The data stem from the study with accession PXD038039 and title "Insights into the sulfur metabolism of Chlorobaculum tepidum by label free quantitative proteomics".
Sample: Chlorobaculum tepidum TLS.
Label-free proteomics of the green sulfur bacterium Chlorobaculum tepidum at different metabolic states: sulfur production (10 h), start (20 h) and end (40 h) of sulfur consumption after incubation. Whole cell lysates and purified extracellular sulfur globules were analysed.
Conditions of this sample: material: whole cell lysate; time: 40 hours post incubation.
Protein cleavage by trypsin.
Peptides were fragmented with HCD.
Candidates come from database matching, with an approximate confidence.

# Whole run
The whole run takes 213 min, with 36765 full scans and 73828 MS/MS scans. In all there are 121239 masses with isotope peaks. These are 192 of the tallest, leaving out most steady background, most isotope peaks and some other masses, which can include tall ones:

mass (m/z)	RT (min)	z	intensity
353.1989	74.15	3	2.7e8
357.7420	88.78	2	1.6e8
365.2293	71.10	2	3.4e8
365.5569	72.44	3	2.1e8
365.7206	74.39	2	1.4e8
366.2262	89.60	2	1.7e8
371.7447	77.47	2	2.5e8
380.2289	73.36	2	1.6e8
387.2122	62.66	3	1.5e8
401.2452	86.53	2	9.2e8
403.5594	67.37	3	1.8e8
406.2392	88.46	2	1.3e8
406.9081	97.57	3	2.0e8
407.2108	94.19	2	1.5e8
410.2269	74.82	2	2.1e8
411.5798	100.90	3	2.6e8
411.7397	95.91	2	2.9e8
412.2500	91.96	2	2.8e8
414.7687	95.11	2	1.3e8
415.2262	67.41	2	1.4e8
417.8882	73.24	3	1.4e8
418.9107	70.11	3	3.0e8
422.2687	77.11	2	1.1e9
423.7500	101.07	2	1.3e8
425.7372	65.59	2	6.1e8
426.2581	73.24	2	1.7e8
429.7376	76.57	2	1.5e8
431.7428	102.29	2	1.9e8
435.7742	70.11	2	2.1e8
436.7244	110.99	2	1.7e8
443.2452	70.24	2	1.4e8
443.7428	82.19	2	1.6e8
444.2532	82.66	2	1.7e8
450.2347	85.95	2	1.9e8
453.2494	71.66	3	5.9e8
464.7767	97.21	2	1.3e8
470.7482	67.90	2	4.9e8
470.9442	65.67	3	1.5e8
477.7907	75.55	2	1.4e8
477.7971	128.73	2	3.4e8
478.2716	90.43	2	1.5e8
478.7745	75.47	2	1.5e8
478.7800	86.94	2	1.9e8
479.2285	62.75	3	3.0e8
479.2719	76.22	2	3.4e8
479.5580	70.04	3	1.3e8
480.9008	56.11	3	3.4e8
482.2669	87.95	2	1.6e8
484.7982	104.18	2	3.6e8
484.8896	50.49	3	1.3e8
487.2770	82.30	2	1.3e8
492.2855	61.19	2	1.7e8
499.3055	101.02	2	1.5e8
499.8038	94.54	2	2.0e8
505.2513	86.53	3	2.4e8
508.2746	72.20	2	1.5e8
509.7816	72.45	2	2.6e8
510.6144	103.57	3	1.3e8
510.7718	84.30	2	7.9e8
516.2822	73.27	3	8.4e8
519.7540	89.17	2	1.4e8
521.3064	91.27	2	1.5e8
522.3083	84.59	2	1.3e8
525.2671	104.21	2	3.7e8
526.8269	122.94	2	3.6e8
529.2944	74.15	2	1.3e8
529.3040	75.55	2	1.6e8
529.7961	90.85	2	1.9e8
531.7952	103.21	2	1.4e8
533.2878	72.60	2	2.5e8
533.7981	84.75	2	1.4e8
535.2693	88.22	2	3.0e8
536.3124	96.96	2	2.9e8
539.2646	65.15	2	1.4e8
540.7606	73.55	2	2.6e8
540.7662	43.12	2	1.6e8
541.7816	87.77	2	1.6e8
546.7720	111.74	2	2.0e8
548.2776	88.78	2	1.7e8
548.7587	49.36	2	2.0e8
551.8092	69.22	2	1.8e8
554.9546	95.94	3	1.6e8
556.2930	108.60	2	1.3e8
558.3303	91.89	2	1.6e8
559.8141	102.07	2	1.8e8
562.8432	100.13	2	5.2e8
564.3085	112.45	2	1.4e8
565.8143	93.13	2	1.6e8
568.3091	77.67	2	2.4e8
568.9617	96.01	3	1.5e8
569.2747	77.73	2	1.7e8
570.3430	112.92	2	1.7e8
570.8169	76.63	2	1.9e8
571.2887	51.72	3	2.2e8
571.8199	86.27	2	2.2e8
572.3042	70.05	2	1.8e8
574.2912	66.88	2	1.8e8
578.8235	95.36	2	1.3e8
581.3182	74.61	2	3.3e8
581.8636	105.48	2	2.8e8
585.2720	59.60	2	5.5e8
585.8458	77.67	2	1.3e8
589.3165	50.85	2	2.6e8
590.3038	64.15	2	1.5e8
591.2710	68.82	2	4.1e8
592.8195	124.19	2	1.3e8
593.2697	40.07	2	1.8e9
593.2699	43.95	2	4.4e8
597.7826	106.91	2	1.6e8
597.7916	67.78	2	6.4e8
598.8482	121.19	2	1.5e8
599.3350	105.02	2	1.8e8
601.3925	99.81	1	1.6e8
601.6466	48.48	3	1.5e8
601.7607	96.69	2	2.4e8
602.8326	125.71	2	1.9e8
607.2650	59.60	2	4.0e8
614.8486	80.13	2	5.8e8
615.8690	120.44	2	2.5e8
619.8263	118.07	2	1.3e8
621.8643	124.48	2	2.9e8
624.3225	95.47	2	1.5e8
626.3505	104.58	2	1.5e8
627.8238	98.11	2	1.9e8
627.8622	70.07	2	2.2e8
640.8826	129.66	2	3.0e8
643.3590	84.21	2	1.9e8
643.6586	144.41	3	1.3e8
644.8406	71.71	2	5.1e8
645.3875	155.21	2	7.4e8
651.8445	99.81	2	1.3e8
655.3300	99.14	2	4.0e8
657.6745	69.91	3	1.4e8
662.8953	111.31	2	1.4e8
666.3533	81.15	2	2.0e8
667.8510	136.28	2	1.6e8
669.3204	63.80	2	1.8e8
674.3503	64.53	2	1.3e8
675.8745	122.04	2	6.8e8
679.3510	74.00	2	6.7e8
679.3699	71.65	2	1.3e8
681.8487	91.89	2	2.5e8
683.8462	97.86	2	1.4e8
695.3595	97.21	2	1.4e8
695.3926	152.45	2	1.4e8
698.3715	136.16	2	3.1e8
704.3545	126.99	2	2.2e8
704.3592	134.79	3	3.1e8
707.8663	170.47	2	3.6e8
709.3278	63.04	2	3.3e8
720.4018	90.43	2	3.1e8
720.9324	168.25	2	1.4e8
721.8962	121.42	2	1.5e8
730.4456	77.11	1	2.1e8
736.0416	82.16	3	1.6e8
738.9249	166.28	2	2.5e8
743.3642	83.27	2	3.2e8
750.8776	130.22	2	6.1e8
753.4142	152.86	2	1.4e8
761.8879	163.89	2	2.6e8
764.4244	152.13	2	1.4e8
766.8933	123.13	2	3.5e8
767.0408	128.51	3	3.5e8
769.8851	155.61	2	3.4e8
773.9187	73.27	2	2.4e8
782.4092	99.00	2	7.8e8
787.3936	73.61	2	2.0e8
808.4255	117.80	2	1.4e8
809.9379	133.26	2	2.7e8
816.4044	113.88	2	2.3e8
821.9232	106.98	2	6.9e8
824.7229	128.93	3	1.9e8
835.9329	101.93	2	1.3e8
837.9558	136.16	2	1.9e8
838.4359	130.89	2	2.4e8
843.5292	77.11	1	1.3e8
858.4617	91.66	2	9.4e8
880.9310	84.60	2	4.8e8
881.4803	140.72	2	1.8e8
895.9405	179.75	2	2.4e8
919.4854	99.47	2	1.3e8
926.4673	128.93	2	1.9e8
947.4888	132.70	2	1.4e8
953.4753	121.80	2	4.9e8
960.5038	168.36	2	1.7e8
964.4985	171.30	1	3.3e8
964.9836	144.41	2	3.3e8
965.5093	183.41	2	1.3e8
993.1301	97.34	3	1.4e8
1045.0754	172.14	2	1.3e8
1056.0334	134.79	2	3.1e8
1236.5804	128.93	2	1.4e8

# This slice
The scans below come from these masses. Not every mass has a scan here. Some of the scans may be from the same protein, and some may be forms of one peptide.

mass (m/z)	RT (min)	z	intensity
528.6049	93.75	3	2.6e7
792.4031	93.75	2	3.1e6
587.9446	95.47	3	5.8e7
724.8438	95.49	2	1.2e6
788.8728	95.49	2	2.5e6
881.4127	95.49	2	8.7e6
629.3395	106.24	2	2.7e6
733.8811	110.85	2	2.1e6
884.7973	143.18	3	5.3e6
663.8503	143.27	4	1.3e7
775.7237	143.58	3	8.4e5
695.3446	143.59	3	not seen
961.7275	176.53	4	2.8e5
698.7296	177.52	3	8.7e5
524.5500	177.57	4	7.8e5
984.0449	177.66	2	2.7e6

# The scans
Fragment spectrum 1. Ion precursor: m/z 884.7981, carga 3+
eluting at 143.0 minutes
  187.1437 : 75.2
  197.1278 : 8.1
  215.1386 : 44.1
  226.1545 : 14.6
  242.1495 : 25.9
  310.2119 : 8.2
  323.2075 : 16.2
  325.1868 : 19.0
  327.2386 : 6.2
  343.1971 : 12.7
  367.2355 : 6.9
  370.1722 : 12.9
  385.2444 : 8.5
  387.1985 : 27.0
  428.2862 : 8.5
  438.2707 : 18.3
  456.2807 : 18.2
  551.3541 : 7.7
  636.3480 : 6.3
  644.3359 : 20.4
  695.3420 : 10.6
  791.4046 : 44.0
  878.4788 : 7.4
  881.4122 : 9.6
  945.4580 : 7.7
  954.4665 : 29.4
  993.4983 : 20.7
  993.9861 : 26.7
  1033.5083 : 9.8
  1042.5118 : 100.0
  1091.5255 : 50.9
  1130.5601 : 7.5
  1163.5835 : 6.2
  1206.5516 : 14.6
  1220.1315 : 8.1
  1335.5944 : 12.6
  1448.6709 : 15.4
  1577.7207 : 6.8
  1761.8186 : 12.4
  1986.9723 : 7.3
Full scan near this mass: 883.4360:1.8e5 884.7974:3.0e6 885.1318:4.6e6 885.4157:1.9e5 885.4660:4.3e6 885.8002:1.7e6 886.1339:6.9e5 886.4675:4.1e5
Interpreted peaks: 387.20 is y3, 644.34 is y6, 791.40 is y7, 954.47 is y8, 1091.53 is y9, 1206.55 is y10, 1335.59 is y11, 1448.67 is y12, 1761.82 is y15, 881.41 is y15++, 945.46 is y16++, 1986.97 is y17, 993.99 is y17++, 1042.51 is y18++, 215.14 is b2, 385.24 is b4, 456.28 is b5, 370.17 is y3-NH3, 1033.51 is y18-H2O++, 197.13 is b2-H2O, 310.21 is b3-H2O, 367.24 is b4-H2O, 438.27 is b5-H2O, 551.35 is b6-H2O, 187.14 is a2, 428.29 is a5, 226.15 is internal-PK, 242.15 is internal-QL, 323.21 is internal-PPK, 636.35 is internal-PPKGQQ
ID: TLLGALPPKGQQLEDHYFGSIPDR
Posterior probability: 0.99

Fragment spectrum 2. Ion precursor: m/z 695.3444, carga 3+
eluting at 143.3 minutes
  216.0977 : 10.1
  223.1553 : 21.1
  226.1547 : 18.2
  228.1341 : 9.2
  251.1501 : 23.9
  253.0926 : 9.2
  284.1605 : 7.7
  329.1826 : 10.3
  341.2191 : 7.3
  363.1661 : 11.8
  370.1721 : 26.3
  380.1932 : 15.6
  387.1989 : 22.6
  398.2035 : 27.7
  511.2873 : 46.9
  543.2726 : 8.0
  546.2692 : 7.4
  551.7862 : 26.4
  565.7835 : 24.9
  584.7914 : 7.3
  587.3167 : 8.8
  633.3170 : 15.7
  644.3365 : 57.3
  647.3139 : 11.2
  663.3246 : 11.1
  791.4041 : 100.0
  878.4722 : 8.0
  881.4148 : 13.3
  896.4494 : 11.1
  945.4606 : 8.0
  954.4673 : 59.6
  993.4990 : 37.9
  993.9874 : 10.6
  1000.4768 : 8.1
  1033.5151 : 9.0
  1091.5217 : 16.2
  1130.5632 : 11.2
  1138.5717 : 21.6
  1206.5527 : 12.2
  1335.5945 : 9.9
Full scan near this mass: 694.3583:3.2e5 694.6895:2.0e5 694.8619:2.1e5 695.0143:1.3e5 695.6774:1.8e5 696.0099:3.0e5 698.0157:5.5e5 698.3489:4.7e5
Relative to scan 1, the neutral mass is about 568.36 Da lighter. Shared peaks include scan 1's y7, y8, y9, y10, y11, y15++, y16++ and y17++.
Interpreted peaks: 387.20 is y3, 587.32 is y5, 644.34 is y6, 791.40 is y7, 954.47 is y8, 1091.52 is y9, 546.27 is y9++, 1206.55 is y10, 1335.59 is y11, 881.41 is y15++, 945.46 is y16++, 993.99 is y17++, 878.47 is b8, 993.50 is b9, 1130.56 is b10, 565.78 is b10++, 647.31 is b11++, 370.17 is y3-NH3, 226.15 is internal-PK, 253.09 is internal-DH
ID: PPKGQQLEDHYFGSIPDR
Posterior probability: 0.99

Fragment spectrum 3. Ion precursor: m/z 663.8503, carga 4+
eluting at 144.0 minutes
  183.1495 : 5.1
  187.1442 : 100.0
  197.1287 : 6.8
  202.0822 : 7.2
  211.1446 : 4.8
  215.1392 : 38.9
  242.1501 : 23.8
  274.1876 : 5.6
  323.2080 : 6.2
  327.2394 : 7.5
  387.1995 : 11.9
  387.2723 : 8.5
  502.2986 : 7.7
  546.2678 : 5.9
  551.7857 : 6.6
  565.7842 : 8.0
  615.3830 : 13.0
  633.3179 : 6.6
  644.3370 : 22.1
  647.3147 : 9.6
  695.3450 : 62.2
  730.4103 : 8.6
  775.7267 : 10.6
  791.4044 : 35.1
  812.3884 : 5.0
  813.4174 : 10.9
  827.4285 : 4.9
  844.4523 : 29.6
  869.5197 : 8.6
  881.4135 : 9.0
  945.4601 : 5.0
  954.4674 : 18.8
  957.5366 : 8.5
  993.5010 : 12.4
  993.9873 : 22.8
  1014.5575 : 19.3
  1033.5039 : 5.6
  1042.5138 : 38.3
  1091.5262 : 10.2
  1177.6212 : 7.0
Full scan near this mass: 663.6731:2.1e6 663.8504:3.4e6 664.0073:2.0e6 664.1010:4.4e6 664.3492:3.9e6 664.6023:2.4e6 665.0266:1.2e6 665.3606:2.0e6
Same neutral mass as scan 1, at another charge. Recurring here: scan 1's y6, y7, y8, y9, y15++, y16++, y17++ and y18++.
Interpreted peaks: 387.20 is y3, 644.34 is y6, 791.40 is y7, 954.47 is y8, 1091.53 is y9, 546.27 is y9++, 881.41 is y15++, 945.46 is y16++, 993.99 is y17++, 1042.51 is y18++, 695.35 is y18+++, 775.73 is y21+++, 813.42 is y22+++, 215.14 is b2, 1033.50 is y18-H2O++, 197.13 is b2-H2O, 187.14 is a2, 183.15 is internal-LP-CO, 211.14 is internal-LP, 242.15 is internal-QL, 323.21 is internal-PPK
ID: TLLGALPPKGQQLEDHYFGSIPDR
Posterior probability: 0.90

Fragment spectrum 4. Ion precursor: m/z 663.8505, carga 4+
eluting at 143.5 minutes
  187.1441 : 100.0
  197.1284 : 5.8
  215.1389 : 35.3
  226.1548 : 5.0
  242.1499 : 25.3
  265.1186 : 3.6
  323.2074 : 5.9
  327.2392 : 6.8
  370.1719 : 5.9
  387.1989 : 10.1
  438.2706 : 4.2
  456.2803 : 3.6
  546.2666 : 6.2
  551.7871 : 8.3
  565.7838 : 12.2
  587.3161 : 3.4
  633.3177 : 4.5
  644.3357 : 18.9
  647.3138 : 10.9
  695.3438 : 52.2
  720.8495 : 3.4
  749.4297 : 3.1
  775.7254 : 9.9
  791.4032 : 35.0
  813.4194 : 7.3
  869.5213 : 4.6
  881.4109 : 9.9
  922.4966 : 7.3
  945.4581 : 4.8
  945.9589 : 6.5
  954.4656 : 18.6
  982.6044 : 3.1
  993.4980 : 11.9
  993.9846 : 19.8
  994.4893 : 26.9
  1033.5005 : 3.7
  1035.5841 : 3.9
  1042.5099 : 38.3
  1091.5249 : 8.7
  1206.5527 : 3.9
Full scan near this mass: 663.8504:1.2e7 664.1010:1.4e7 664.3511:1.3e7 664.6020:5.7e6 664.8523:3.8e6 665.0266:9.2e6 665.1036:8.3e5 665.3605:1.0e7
Same neutral mass as scan 1, at another charge. The peaks in common include scan 1's y7, y8, y9, y10, y15++, y16++, y17++ and y18++.
Interpreted peaks: 387.20 is y3, 587.32 is y5, 644.34 is y6, 791.40 is y7, 954.47 is y8, 1091.52 is y9, 546.27 is y9++, 1206.55 is y10, 881.41 is y15++, 945.46 is y16++, 993.98 is y17++, 1042.51 is y18++, 695.34 is y18+++, 775.73 is y21+++, 813.42 is y22+++, 215.14 is b2, 456.28 is b5, 370.17 is y3-NH3, 1033.50 is y18-H2O++, 197.13 is b2-H2O, 438.27 is b5-H2O, 187.14 is a2, 226.15 is internal-PK, 242.15 is internal-QL, 323.21 is internal-PPK, 945.96 is y16++ M+1, 994.49 is y17++ M+1
ID: TLLGALPPKGQQLEDHYFGSIPDR
Posterior probability: 0.99

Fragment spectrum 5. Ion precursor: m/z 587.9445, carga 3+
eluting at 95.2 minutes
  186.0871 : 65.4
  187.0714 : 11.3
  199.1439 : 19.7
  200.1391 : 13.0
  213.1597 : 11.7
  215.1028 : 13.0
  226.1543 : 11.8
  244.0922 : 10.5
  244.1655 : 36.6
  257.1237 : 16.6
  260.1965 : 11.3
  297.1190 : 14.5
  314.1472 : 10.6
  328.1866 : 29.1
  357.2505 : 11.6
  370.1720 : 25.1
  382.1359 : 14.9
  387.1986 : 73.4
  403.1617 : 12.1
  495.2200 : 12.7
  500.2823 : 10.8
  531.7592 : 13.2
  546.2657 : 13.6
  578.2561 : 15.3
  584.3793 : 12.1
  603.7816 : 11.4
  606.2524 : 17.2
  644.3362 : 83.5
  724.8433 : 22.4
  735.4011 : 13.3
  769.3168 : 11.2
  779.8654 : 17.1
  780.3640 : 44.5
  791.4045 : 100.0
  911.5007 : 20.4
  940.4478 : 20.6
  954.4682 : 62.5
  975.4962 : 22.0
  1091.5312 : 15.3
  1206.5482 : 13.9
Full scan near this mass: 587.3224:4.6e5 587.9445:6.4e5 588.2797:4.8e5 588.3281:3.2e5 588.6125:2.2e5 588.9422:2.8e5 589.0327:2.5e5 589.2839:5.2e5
Compared with scan 2, the neutral mass is about 322.20 Da lighter. Shared peaks include that scan's y3, y6, y7, y8, y9, y9++ and y10.
Interpreted peaks: 387.20 is y3, 500.28 is y4, 644.34 is y6, 791.40 is y7, 954.47 is y8, 1091.53 is y9, 546.27 is y9++, 1206.55 is y10, 603.78 is y10++, 724.84 is y12++, 186.09 is b2, 314.15 is b3, 370.17 is y3-NH3, 779.87 is y13-H2O++, 780.36 is y13-NH3++, 297.12 is b3-NH3, 257.12 is internal-QQ, 382.14 is internal-EDH, 495.22 is internal-LEDH
ID: GQQLEDHYFGSIPDR
Posterior probability: 0.99

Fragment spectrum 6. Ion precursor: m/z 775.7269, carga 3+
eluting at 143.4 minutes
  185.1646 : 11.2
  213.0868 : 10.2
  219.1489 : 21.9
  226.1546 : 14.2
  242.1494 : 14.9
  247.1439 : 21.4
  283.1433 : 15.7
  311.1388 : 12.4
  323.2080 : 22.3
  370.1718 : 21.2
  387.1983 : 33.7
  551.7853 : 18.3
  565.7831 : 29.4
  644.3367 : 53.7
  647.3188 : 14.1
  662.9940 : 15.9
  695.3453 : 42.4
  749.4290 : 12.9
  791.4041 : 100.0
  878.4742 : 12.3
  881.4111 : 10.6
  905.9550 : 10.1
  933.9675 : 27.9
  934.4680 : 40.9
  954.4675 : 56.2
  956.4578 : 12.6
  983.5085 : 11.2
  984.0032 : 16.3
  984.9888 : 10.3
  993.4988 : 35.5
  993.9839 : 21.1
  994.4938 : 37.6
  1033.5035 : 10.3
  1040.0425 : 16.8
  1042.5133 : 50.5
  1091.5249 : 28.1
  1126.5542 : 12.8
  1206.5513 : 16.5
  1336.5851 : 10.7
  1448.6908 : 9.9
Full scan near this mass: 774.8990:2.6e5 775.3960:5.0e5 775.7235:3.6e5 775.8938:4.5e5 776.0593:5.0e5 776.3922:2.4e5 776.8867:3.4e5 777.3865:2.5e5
Compared with scan 2, the neutral mass is about 241.15 Da heavier. Shared peaks include scan 2's y3, y6, y7, y8, y9, y10, y15++ and y17++.
Interpreted peaks: 387.20 is y3, 644.34 is y6, 791.40 is y7, 954.47 is y8, 1091.52 is y9, 1206.55 is y10, 1448.69 is y12, 881.41 is y15++, 993.98 is y17++, 1042.51 is y18++, 695.35 is y18+++, 242.15 is b3, 749.43 is b8, 370.17 is y3-NH3, 984.99 is y17-H2O++, 1033.50 is y18-H2O++, 213.09 is internal-PD, 226.15 is internal-PK, 283.14 is internal-YF-CO, 311.14 is internal-YF, 323.21 is internal-PPK, 994.49 is y17++ M+1
ID: GALPPKGQQLEDHYFGSIPDR
Posterior probability: 0.99

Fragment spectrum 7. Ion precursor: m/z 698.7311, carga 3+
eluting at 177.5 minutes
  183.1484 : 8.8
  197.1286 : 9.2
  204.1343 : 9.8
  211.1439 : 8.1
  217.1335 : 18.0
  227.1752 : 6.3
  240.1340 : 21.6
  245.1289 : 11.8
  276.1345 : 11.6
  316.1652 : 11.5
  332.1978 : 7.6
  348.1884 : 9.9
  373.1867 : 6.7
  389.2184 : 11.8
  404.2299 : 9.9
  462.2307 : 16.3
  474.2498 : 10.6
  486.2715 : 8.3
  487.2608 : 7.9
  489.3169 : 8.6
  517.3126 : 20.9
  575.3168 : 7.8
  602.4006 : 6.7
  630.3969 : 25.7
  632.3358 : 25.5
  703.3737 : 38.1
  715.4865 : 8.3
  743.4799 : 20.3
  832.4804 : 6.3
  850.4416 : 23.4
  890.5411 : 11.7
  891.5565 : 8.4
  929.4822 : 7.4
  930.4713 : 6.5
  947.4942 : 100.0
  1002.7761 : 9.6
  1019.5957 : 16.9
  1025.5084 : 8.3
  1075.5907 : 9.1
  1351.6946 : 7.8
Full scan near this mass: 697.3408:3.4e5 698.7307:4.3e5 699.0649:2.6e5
Interpreted peaks: 204.13 is y2, 348.19 is y4, 462.23 is y5, 575.32 is y6, 632.34 is y7, 703.37 is y8, 850.44 is y9, 947.49 is y10, 474.25 is y10++, 1075.59 is y11, 1351.69 is y13, 404.23 is b4, 517.31 is b5, 630.40 is b6, 743.48 is b7, 890.54 is b8, 1019.60 is b9, 929.48 is y10-H2O, 930.47 is y10-NH3, 316.17 is b3-NH3, 489.32 is a5, 602.40 is a6, 715.49 is a7, 217.13 is internal-PF-CO, 227.18 is internal-LL, 245.13 is internal-PF, 276.13 is internal-GFA, 332.20 is internal-FAL, 373.19 is internal-PFAG, 389.22 is internal-GFAL, 486.27 is internal-PFAGI
ID: KGFALLLFEKPFAGINGSGK
Posterior probability: 0.99

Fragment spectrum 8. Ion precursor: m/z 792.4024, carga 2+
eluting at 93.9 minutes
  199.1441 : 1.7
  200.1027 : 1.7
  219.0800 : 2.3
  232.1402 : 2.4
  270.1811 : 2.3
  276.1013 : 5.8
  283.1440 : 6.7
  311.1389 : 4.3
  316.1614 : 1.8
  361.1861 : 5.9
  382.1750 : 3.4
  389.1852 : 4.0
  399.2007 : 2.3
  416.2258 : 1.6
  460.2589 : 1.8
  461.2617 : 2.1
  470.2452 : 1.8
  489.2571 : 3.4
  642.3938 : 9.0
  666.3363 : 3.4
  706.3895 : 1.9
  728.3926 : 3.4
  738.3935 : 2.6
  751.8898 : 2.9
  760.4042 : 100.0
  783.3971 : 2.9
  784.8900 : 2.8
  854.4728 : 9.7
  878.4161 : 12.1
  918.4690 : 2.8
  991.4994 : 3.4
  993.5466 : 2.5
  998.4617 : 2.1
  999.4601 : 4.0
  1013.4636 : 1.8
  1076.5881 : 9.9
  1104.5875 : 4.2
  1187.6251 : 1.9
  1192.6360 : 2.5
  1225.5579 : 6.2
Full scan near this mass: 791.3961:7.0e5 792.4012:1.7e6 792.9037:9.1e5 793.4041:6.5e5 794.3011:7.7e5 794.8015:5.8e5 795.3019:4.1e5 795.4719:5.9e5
Interpreted peaks: 232.14 is y2, 706.39 is y6, 918.47 is y8, 311.14 is b2, 382.18 is b3, 666.34 is b5, 878.42 is b7, 991.50 is b8, 1104.59 is b9, 316.16 is y3-NH3, 416.23 is y4-CH4SO, 642.39 is y6-CH4SO, 854.47 is y8-CH4SO, 1187.63 is b10-CH4SO, 283.14 is a2, 1076.59 is a9, 760.40 is precursor-CH4SO++, 783.40 is precursor-H2O++
ID: FYAQRPDLIM(+15.99)TGR
Posterior probability: 0.99

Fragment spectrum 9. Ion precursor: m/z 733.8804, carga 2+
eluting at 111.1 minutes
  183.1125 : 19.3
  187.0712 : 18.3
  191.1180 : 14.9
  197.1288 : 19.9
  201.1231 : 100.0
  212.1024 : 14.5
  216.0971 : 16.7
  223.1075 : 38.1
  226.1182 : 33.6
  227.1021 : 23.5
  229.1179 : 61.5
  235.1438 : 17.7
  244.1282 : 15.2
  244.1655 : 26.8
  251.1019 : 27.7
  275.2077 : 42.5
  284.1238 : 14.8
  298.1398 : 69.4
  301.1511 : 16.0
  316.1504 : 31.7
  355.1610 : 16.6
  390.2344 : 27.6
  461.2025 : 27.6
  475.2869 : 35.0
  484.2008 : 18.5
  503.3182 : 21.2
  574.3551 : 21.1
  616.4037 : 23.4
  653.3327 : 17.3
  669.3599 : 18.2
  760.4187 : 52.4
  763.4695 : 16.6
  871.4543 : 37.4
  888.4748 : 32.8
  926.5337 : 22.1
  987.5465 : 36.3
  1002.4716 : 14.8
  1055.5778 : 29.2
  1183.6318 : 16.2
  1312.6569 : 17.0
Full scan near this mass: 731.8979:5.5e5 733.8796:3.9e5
Interpreted peaks: 275.21 is y2, 390.23 is y3, 503.32 is y4, 616.40 is y5, 763.47 is y6, 926.53 is y7, 1055.58 is y8, 1183.63 is y9, 284.12 is b3, 355.16 is internal-PEQ, 484.20 is internal-PEQE
ID: GPEQEYFLIDKK
Posterior probability: 0.99
Probable second peptide in the scan: DLSYVQGEVSQLK (2+), giving 229.12 is b2, 316.15 is b3, 475.29 is y4, 574.36 is y5, 760.42 is y7, 888.47 is y8, 987.55 is y9

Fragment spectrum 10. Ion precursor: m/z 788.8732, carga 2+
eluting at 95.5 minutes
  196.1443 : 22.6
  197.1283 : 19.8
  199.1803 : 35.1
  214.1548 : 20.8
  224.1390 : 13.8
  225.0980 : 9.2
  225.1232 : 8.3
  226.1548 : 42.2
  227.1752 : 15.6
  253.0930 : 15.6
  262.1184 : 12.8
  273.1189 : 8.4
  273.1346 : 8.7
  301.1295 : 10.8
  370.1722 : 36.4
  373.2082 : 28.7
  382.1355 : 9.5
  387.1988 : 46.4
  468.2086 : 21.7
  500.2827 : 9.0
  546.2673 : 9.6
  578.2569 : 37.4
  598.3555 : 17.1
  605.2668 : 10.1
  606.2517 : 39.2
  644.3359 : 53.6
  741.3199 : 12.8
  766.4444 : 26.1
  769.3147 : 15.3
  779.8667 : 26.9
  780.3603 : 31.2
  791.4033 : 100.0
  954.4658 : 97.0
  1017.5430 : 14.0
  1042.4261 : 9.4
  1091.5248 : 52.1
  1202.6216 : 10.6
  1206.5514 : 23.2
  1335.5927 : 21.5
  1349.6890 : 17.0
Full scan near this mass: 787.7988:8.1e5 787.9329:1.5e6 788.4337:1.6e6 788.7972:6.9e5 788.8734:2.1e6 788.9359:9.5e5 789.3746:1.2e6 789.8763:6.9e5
Relative to scan 5, this peptide measures about 185.08 Da lighter. The two peak together, so the shorter may have broken off the longer in the ion source. Shared peaks include that scan's y3, y4, y6, y7, y8, y9, y9++ and y10.
Interpreted peaks: 387.20 is y3, 500.28 is y4, 644.34 is y6, 791.40 is y7, 954.47 is y8, 1091.52 is y9, 546.27 is y9++, 1206.55 is y10, 1335.59 is y11, 273.12 is y2-NH3, 370.17 is y3-NH3, 224.14 is b2-H2O, 225.12 is b2-NH3, 468.21 is b4-H2O, 605.27 is b5-H2O, 606.25 is b5-NH3, 769.31 is b6-NH3, 214.15 is a2, 779.87 is precursor-H2O++, 780.36 is precursor-NH3++, 225.10 is internal-DH-CO, 253.09 is internal-DH, 273.13 is internal-HY-CO, 301.13 is internal-HY, 382.14 is internal-EDH
ID: QLEDHYFGSIPDR
Posterior probability: 0.99

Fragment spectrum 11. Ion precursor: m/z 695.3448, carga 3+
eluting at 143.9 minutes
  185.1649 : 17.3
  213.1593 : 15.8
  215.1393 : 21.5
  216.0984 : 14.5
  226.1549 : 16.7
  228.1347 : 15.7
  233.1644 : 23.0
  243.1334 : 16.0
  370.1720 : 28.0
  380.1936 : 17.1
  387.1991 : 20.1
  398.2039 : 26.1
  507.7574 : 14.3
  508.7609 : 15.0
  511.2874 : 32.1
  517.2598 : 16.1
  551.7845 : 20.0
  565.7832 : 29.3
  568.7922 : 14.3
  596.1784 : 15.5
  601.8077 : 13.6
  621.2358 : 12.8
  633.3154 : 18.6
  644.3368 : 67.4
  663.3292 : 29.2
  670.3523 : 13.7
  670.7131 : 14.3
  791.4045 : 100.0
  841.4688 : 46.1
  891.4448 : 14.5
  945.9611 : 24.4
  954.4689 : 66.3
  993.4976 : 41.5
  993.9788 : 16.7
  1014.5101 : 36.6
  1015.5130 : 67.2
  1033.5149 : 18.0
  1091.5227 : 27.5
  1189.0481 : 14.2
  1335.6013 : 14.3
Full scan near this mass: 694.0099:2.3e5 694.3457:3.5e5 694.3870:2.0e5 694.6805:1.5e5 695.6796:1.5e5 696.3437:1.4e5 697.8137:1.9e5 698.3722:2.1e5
The same precursor as scan 2. The peaks in common include that scan's b10++, y3, y6, y7, y8, y9, y11 and y17++.
Interpreted peaks: 387.20 is y3, 644.34 is y6, 791.40 is y7, 954.47 is y8, 1091.52 is y9, 1335.60 is y11, 993.98 is y17++, 993.50 is b9, 565.78 is b10++, 370.17 is y3-NH3
ID: PPKGQQLEDHYFGSIPDR
Posterior probability: 0.90

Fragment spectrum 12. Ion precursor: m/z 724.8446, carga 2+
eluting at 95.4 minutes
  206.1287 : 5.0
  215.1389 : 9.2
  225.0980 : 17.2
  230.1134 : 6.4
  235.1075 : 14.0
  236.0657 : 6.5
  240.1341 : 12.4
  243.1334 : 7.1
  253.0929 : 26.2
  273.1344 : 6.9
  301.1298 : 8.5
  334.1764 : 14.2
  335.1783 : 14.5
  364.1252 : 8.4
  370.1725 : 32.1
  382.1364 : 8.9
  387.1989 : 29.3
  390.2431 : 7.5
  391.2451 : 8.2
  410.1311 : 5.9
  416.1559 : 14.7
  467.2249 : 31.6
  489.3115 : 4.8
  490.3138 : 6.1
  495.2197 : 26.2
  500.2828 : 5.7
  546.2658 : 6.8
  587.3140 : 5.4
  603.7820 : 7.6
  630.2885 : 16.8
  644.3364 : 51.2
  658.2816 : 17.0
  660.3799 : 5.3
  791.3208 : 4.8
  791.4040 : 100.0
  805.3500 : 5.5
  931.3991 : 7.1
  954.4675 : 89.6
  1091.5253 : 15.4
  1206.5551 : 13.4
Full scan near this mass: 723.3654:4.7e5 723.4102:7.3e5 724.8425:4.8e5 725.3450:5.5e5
Against scan 10, this peptide measures about 128.06 Da lighter. The two peak together, so the shorter may have broken off the longer in the ion source. The peaks in common include that scan's y3, y4, y6, y7, y8, y9, y9++ and y10.
Interpreted peaks: 387.20 is y3, 500.28 is y4, 587.31 is y5, 644.34 is y6, 791.40 is y7, 954.47 is y8, 1091.53 is y9, 546.27 is y9++, 1206.56 is y10, 603.78 is y10++, 243.13 is b2, 495.22 is b4, 658.28 is b5, 805.35 is b6, 370.17 is y3-NH3, 931.40 is b8-H2O, 215.14 is a2, 467.22 is a4, 630.29 is a5, 225.10 is internal-DH-CO, 253.09 is internal-DH, 273.13 is internal-HY-CO, 301.13 is internal-HY, 364.13 is internal-EDH-H2O, 382.14 is internal-EDH, 416.16 is internal-DHY
ID: LEDHYFGSIPDR
Posterior probability: 0.99

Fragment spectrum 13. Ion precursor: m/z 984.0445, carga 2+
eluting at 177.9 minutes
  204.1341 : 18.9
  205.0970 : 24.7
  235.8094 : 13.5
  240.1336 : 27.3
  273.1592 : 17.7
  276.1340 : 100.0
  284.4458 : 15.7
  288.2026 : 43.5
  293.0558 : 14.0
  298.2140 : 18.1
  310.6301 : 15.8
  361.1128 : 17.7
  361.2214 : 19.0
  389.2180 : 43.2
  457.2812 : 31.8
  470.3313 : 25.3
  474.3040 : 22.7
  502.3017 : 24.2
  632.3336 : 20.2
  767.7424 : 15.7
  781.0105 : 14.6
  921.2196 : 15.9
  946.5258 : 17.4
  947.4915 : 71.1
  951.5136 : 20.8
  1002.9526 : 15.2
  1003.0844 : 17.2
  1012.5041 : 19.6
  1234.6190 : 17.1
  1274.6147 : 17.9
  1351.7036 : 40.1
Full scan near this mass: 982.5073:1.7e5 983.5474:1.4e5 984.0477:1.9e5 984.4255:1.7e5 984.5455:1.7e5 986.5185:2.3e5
Interpreted peaks: 204.13 is y2, 632.33 is y7, 947.49 is y10, 1351.70 is y13, 205.10 is b2, 276.13 is b3, 389.22 is b4, 502.30 is b5, 946.53 is y18-NH3++, 361.22 is a4, 474.30 is a5, 298.21 is internal-ALL
ID: GFALLLFEKPFAGINGSGK via the M+1 peak
Posterior probability: 0.90

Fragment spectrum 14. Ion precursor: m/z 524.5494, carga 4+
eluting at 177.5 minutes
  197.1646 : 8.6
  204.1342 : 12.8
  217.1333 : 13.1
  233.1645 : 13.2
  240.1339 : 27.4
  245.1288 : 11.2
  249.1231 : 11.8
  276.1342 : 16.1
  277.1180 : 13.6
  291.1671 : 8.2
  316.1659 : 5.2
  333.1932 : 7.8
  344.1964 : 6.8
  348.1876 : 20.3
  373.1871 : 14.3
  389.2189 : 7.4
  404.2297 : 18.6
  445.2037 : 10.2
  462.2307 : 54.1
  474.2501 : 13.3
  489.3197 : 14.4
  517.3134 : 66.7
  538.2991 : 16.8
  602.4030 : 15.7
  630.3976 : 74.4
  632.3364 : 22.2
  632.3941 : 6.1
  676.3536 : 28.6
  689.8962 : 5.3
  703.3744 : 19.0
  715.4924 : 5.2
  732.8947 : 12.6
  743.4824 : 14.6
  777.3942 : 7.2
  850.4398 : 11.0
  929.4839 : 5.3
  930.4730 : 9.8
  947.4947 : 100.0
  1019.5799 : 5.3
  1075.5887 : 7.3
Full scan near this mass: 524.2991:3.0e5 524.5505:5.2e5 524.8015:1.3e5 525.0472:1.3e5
Interpreted peaks: 204.13 is y2, 291.17 is y3, 348.19 is y4, 462.23 is y5, 632.34 is y7, 703.37 is y8, 850.44 is y9, 947.49 is y10, 474.25 is y10++, 1075.59 is y11, 538.30 is y11++, 676.35 is y13++, 732.89 is y14++, 333.19 is b3, 404.23 is b4, 517.31 is b5, 630.40 is b6, 743.48 is b7, 445.20 is y5-NH3, 929.48 is y10-H2O, 930.47 is y10-NH3, 316.17 is b3-NH3, 489.32 is a5, 602.40 is a6, 217.13 is internal-PF-CO, 245.13 is internal-PF, 249.12 is internal-FE-CO, 276.13 is internal-GFA, 277.12 is internal-FE, 373.19 is internal-PFAG, 389.22 is internal-GFAL
ID: KGFALLLFEKPFAGINGSGK via the M+1 peak
Posterior probability: 0.99

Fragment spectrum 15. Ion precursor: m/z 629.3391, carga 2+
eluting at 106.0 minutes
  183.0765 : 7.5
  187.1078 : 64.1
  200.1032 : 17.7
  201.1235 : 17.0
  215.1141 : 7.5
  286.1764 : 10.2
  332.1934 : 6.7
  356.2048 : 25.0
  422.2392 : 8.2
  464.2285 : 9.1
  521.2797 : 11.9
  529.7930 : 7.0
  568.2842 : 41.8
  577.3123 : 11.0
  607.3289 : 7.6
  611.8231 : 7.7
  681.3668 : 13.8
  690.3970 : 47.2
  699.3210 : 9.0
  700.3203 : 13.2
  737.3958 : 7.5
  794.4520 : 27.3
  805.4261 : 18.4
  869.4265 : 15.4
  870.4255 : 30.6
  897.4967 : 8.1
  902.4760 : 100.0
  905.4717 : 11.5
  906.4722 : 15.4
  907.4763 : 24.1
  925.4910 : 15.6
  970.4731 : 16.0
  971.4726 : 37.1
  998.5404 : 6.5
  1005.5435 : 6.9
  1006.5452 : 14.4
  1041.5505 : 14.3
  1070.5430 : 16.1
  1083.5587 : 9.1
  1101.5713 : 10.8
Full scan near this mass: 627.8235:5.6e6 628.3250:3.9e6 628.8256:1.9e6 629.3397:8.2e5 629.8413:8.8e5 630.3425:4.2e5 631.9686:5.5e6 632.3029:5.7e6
Interpreted peaks: 464.23 is y4, 577.31 is y5, 690.40 is y6, 805.43 is y7, 902.48 is y8, 529.79 is y9++, 200.10 is b2, 356.20 is b3, 568.28 is b5, 681.37 is b6, 794.45 is b7, 925.49 is b8, 1083.56 is b10, 215.11 is y2-NH3, 1041.55 is y9-NH3, 521.28 is y9-NH3++, 183.08 is b2-NH3, 907.48 is b8-H2O, 897.50 is a8
ID: AQRPDLIMTGR
Posterior probability: 0.99

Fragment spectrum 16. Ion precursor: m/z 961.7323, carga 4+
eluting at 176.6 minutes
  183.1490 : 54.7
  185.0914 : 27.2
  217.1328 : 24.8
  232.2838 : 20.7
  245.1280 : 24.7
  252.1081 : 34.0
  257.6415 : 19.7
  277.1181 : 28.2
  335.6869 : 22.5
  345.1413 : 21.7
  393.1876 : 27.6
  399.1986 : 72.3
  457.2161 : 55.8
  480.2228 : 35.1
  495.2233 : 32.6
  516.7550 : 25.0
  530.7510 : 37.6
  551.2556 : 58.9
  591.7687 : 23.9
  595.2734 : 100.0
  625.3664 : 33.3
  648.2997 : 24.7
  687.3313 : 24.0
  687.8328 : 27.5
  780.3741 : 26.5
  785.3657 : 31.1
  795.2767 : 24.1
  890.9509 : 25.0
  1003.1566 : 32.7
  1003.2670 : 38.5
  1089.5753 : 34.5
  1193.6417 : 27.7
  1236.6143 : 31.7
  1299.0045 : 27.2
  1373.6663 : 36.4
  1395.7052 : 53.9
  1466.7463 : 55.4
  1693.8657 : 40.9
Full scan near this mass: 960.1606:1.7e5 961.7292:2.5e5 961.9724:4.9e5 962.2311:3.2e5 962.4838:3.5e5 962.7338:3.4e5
Interpreted peaks: 780.37 is y6, 252.11 is b2, 480.22 is b4, 551.26 is b5, 785.37 is b7, 393.19 is b7++, 457.22 is b8++, 530.75 is b9++, 595.27 is b10++, 1373.67 is b12, 687.33 is b12++, 1236.61 is b22++, 1193.64 is y10-CH4SO, 1395.71 is y12-CH4SO, 1466.75 is y13-CH4SO, 1693.87 is y15-CH4SO, 687.83 is b12++ M+1
ID: HNEVAPHQFEIAPIFEQVNLASDHNLLVM(+15.99)EVMR
Posterior probability: 0.55
Lower-ranked matches: HNEVAPHQFEIAPIFEQVNLASDHNLLVMEVM(+15.99)R (0.35)
Too few site-determining ions to place the modification firmly.

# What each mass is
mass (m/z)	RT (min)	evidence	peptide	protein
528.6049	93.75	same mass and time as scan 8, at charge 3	FYAQRPDLIM(+15.99)TGR	glnA
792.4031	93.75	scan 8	FYAQRPDLIM(+15.99)TGR	glnA
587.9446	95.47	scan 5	GQQLEDHYFGSIPDR	glnA
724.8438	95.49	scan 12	LEDHYFGSIPDR	glnA
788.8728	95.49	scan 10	QLEDHYFGSIPDR	glnA
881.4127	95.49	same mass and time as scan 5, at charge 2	GQQLEDHYFGSIPDR	glnA
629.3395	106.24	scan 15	AQRPDLIMTGR	glnA
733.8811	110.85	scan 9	GPEQEYFLIDKK	glnA
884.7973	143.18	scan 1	TLLGALPPKGQQLEDHYFGSIPDR	glnA
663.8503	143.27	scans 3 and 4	TLLGALPPKGQQLEDHYFGSIPDR	glnA
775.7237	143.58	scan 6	GALPPKGQQLEDHYFGSIPDR	glnA
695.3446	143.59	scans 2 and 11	PPKGQQLEDHYFGSIPDR	glnA
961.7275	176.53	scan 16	HNEVAPHQFEIAPIFEQVNLASDHNLLVM(+15.99)EVMR (site uncertain)	glnA
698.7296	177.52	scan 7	KGFALLLFEKPFAGINGSGK	glnA
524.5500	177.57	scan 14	KGFALLLFEKPFAGINGSGK via the M+1 peak	glnA
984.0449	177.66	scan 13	GFALLLFEKPFAGINGSGK via the M+1 peak	glnA

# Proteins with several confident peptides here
- Scans 1, 2, 3, 4, 5, 6, 7, 8, 9, 10, 11, 12, 13, 14, 15 and 16: 12 peptides of Glutamine synthetase (glnA, Q8KCK4). These scans cover residues 200-248, 271-303 and 309-328 of its 714 residues.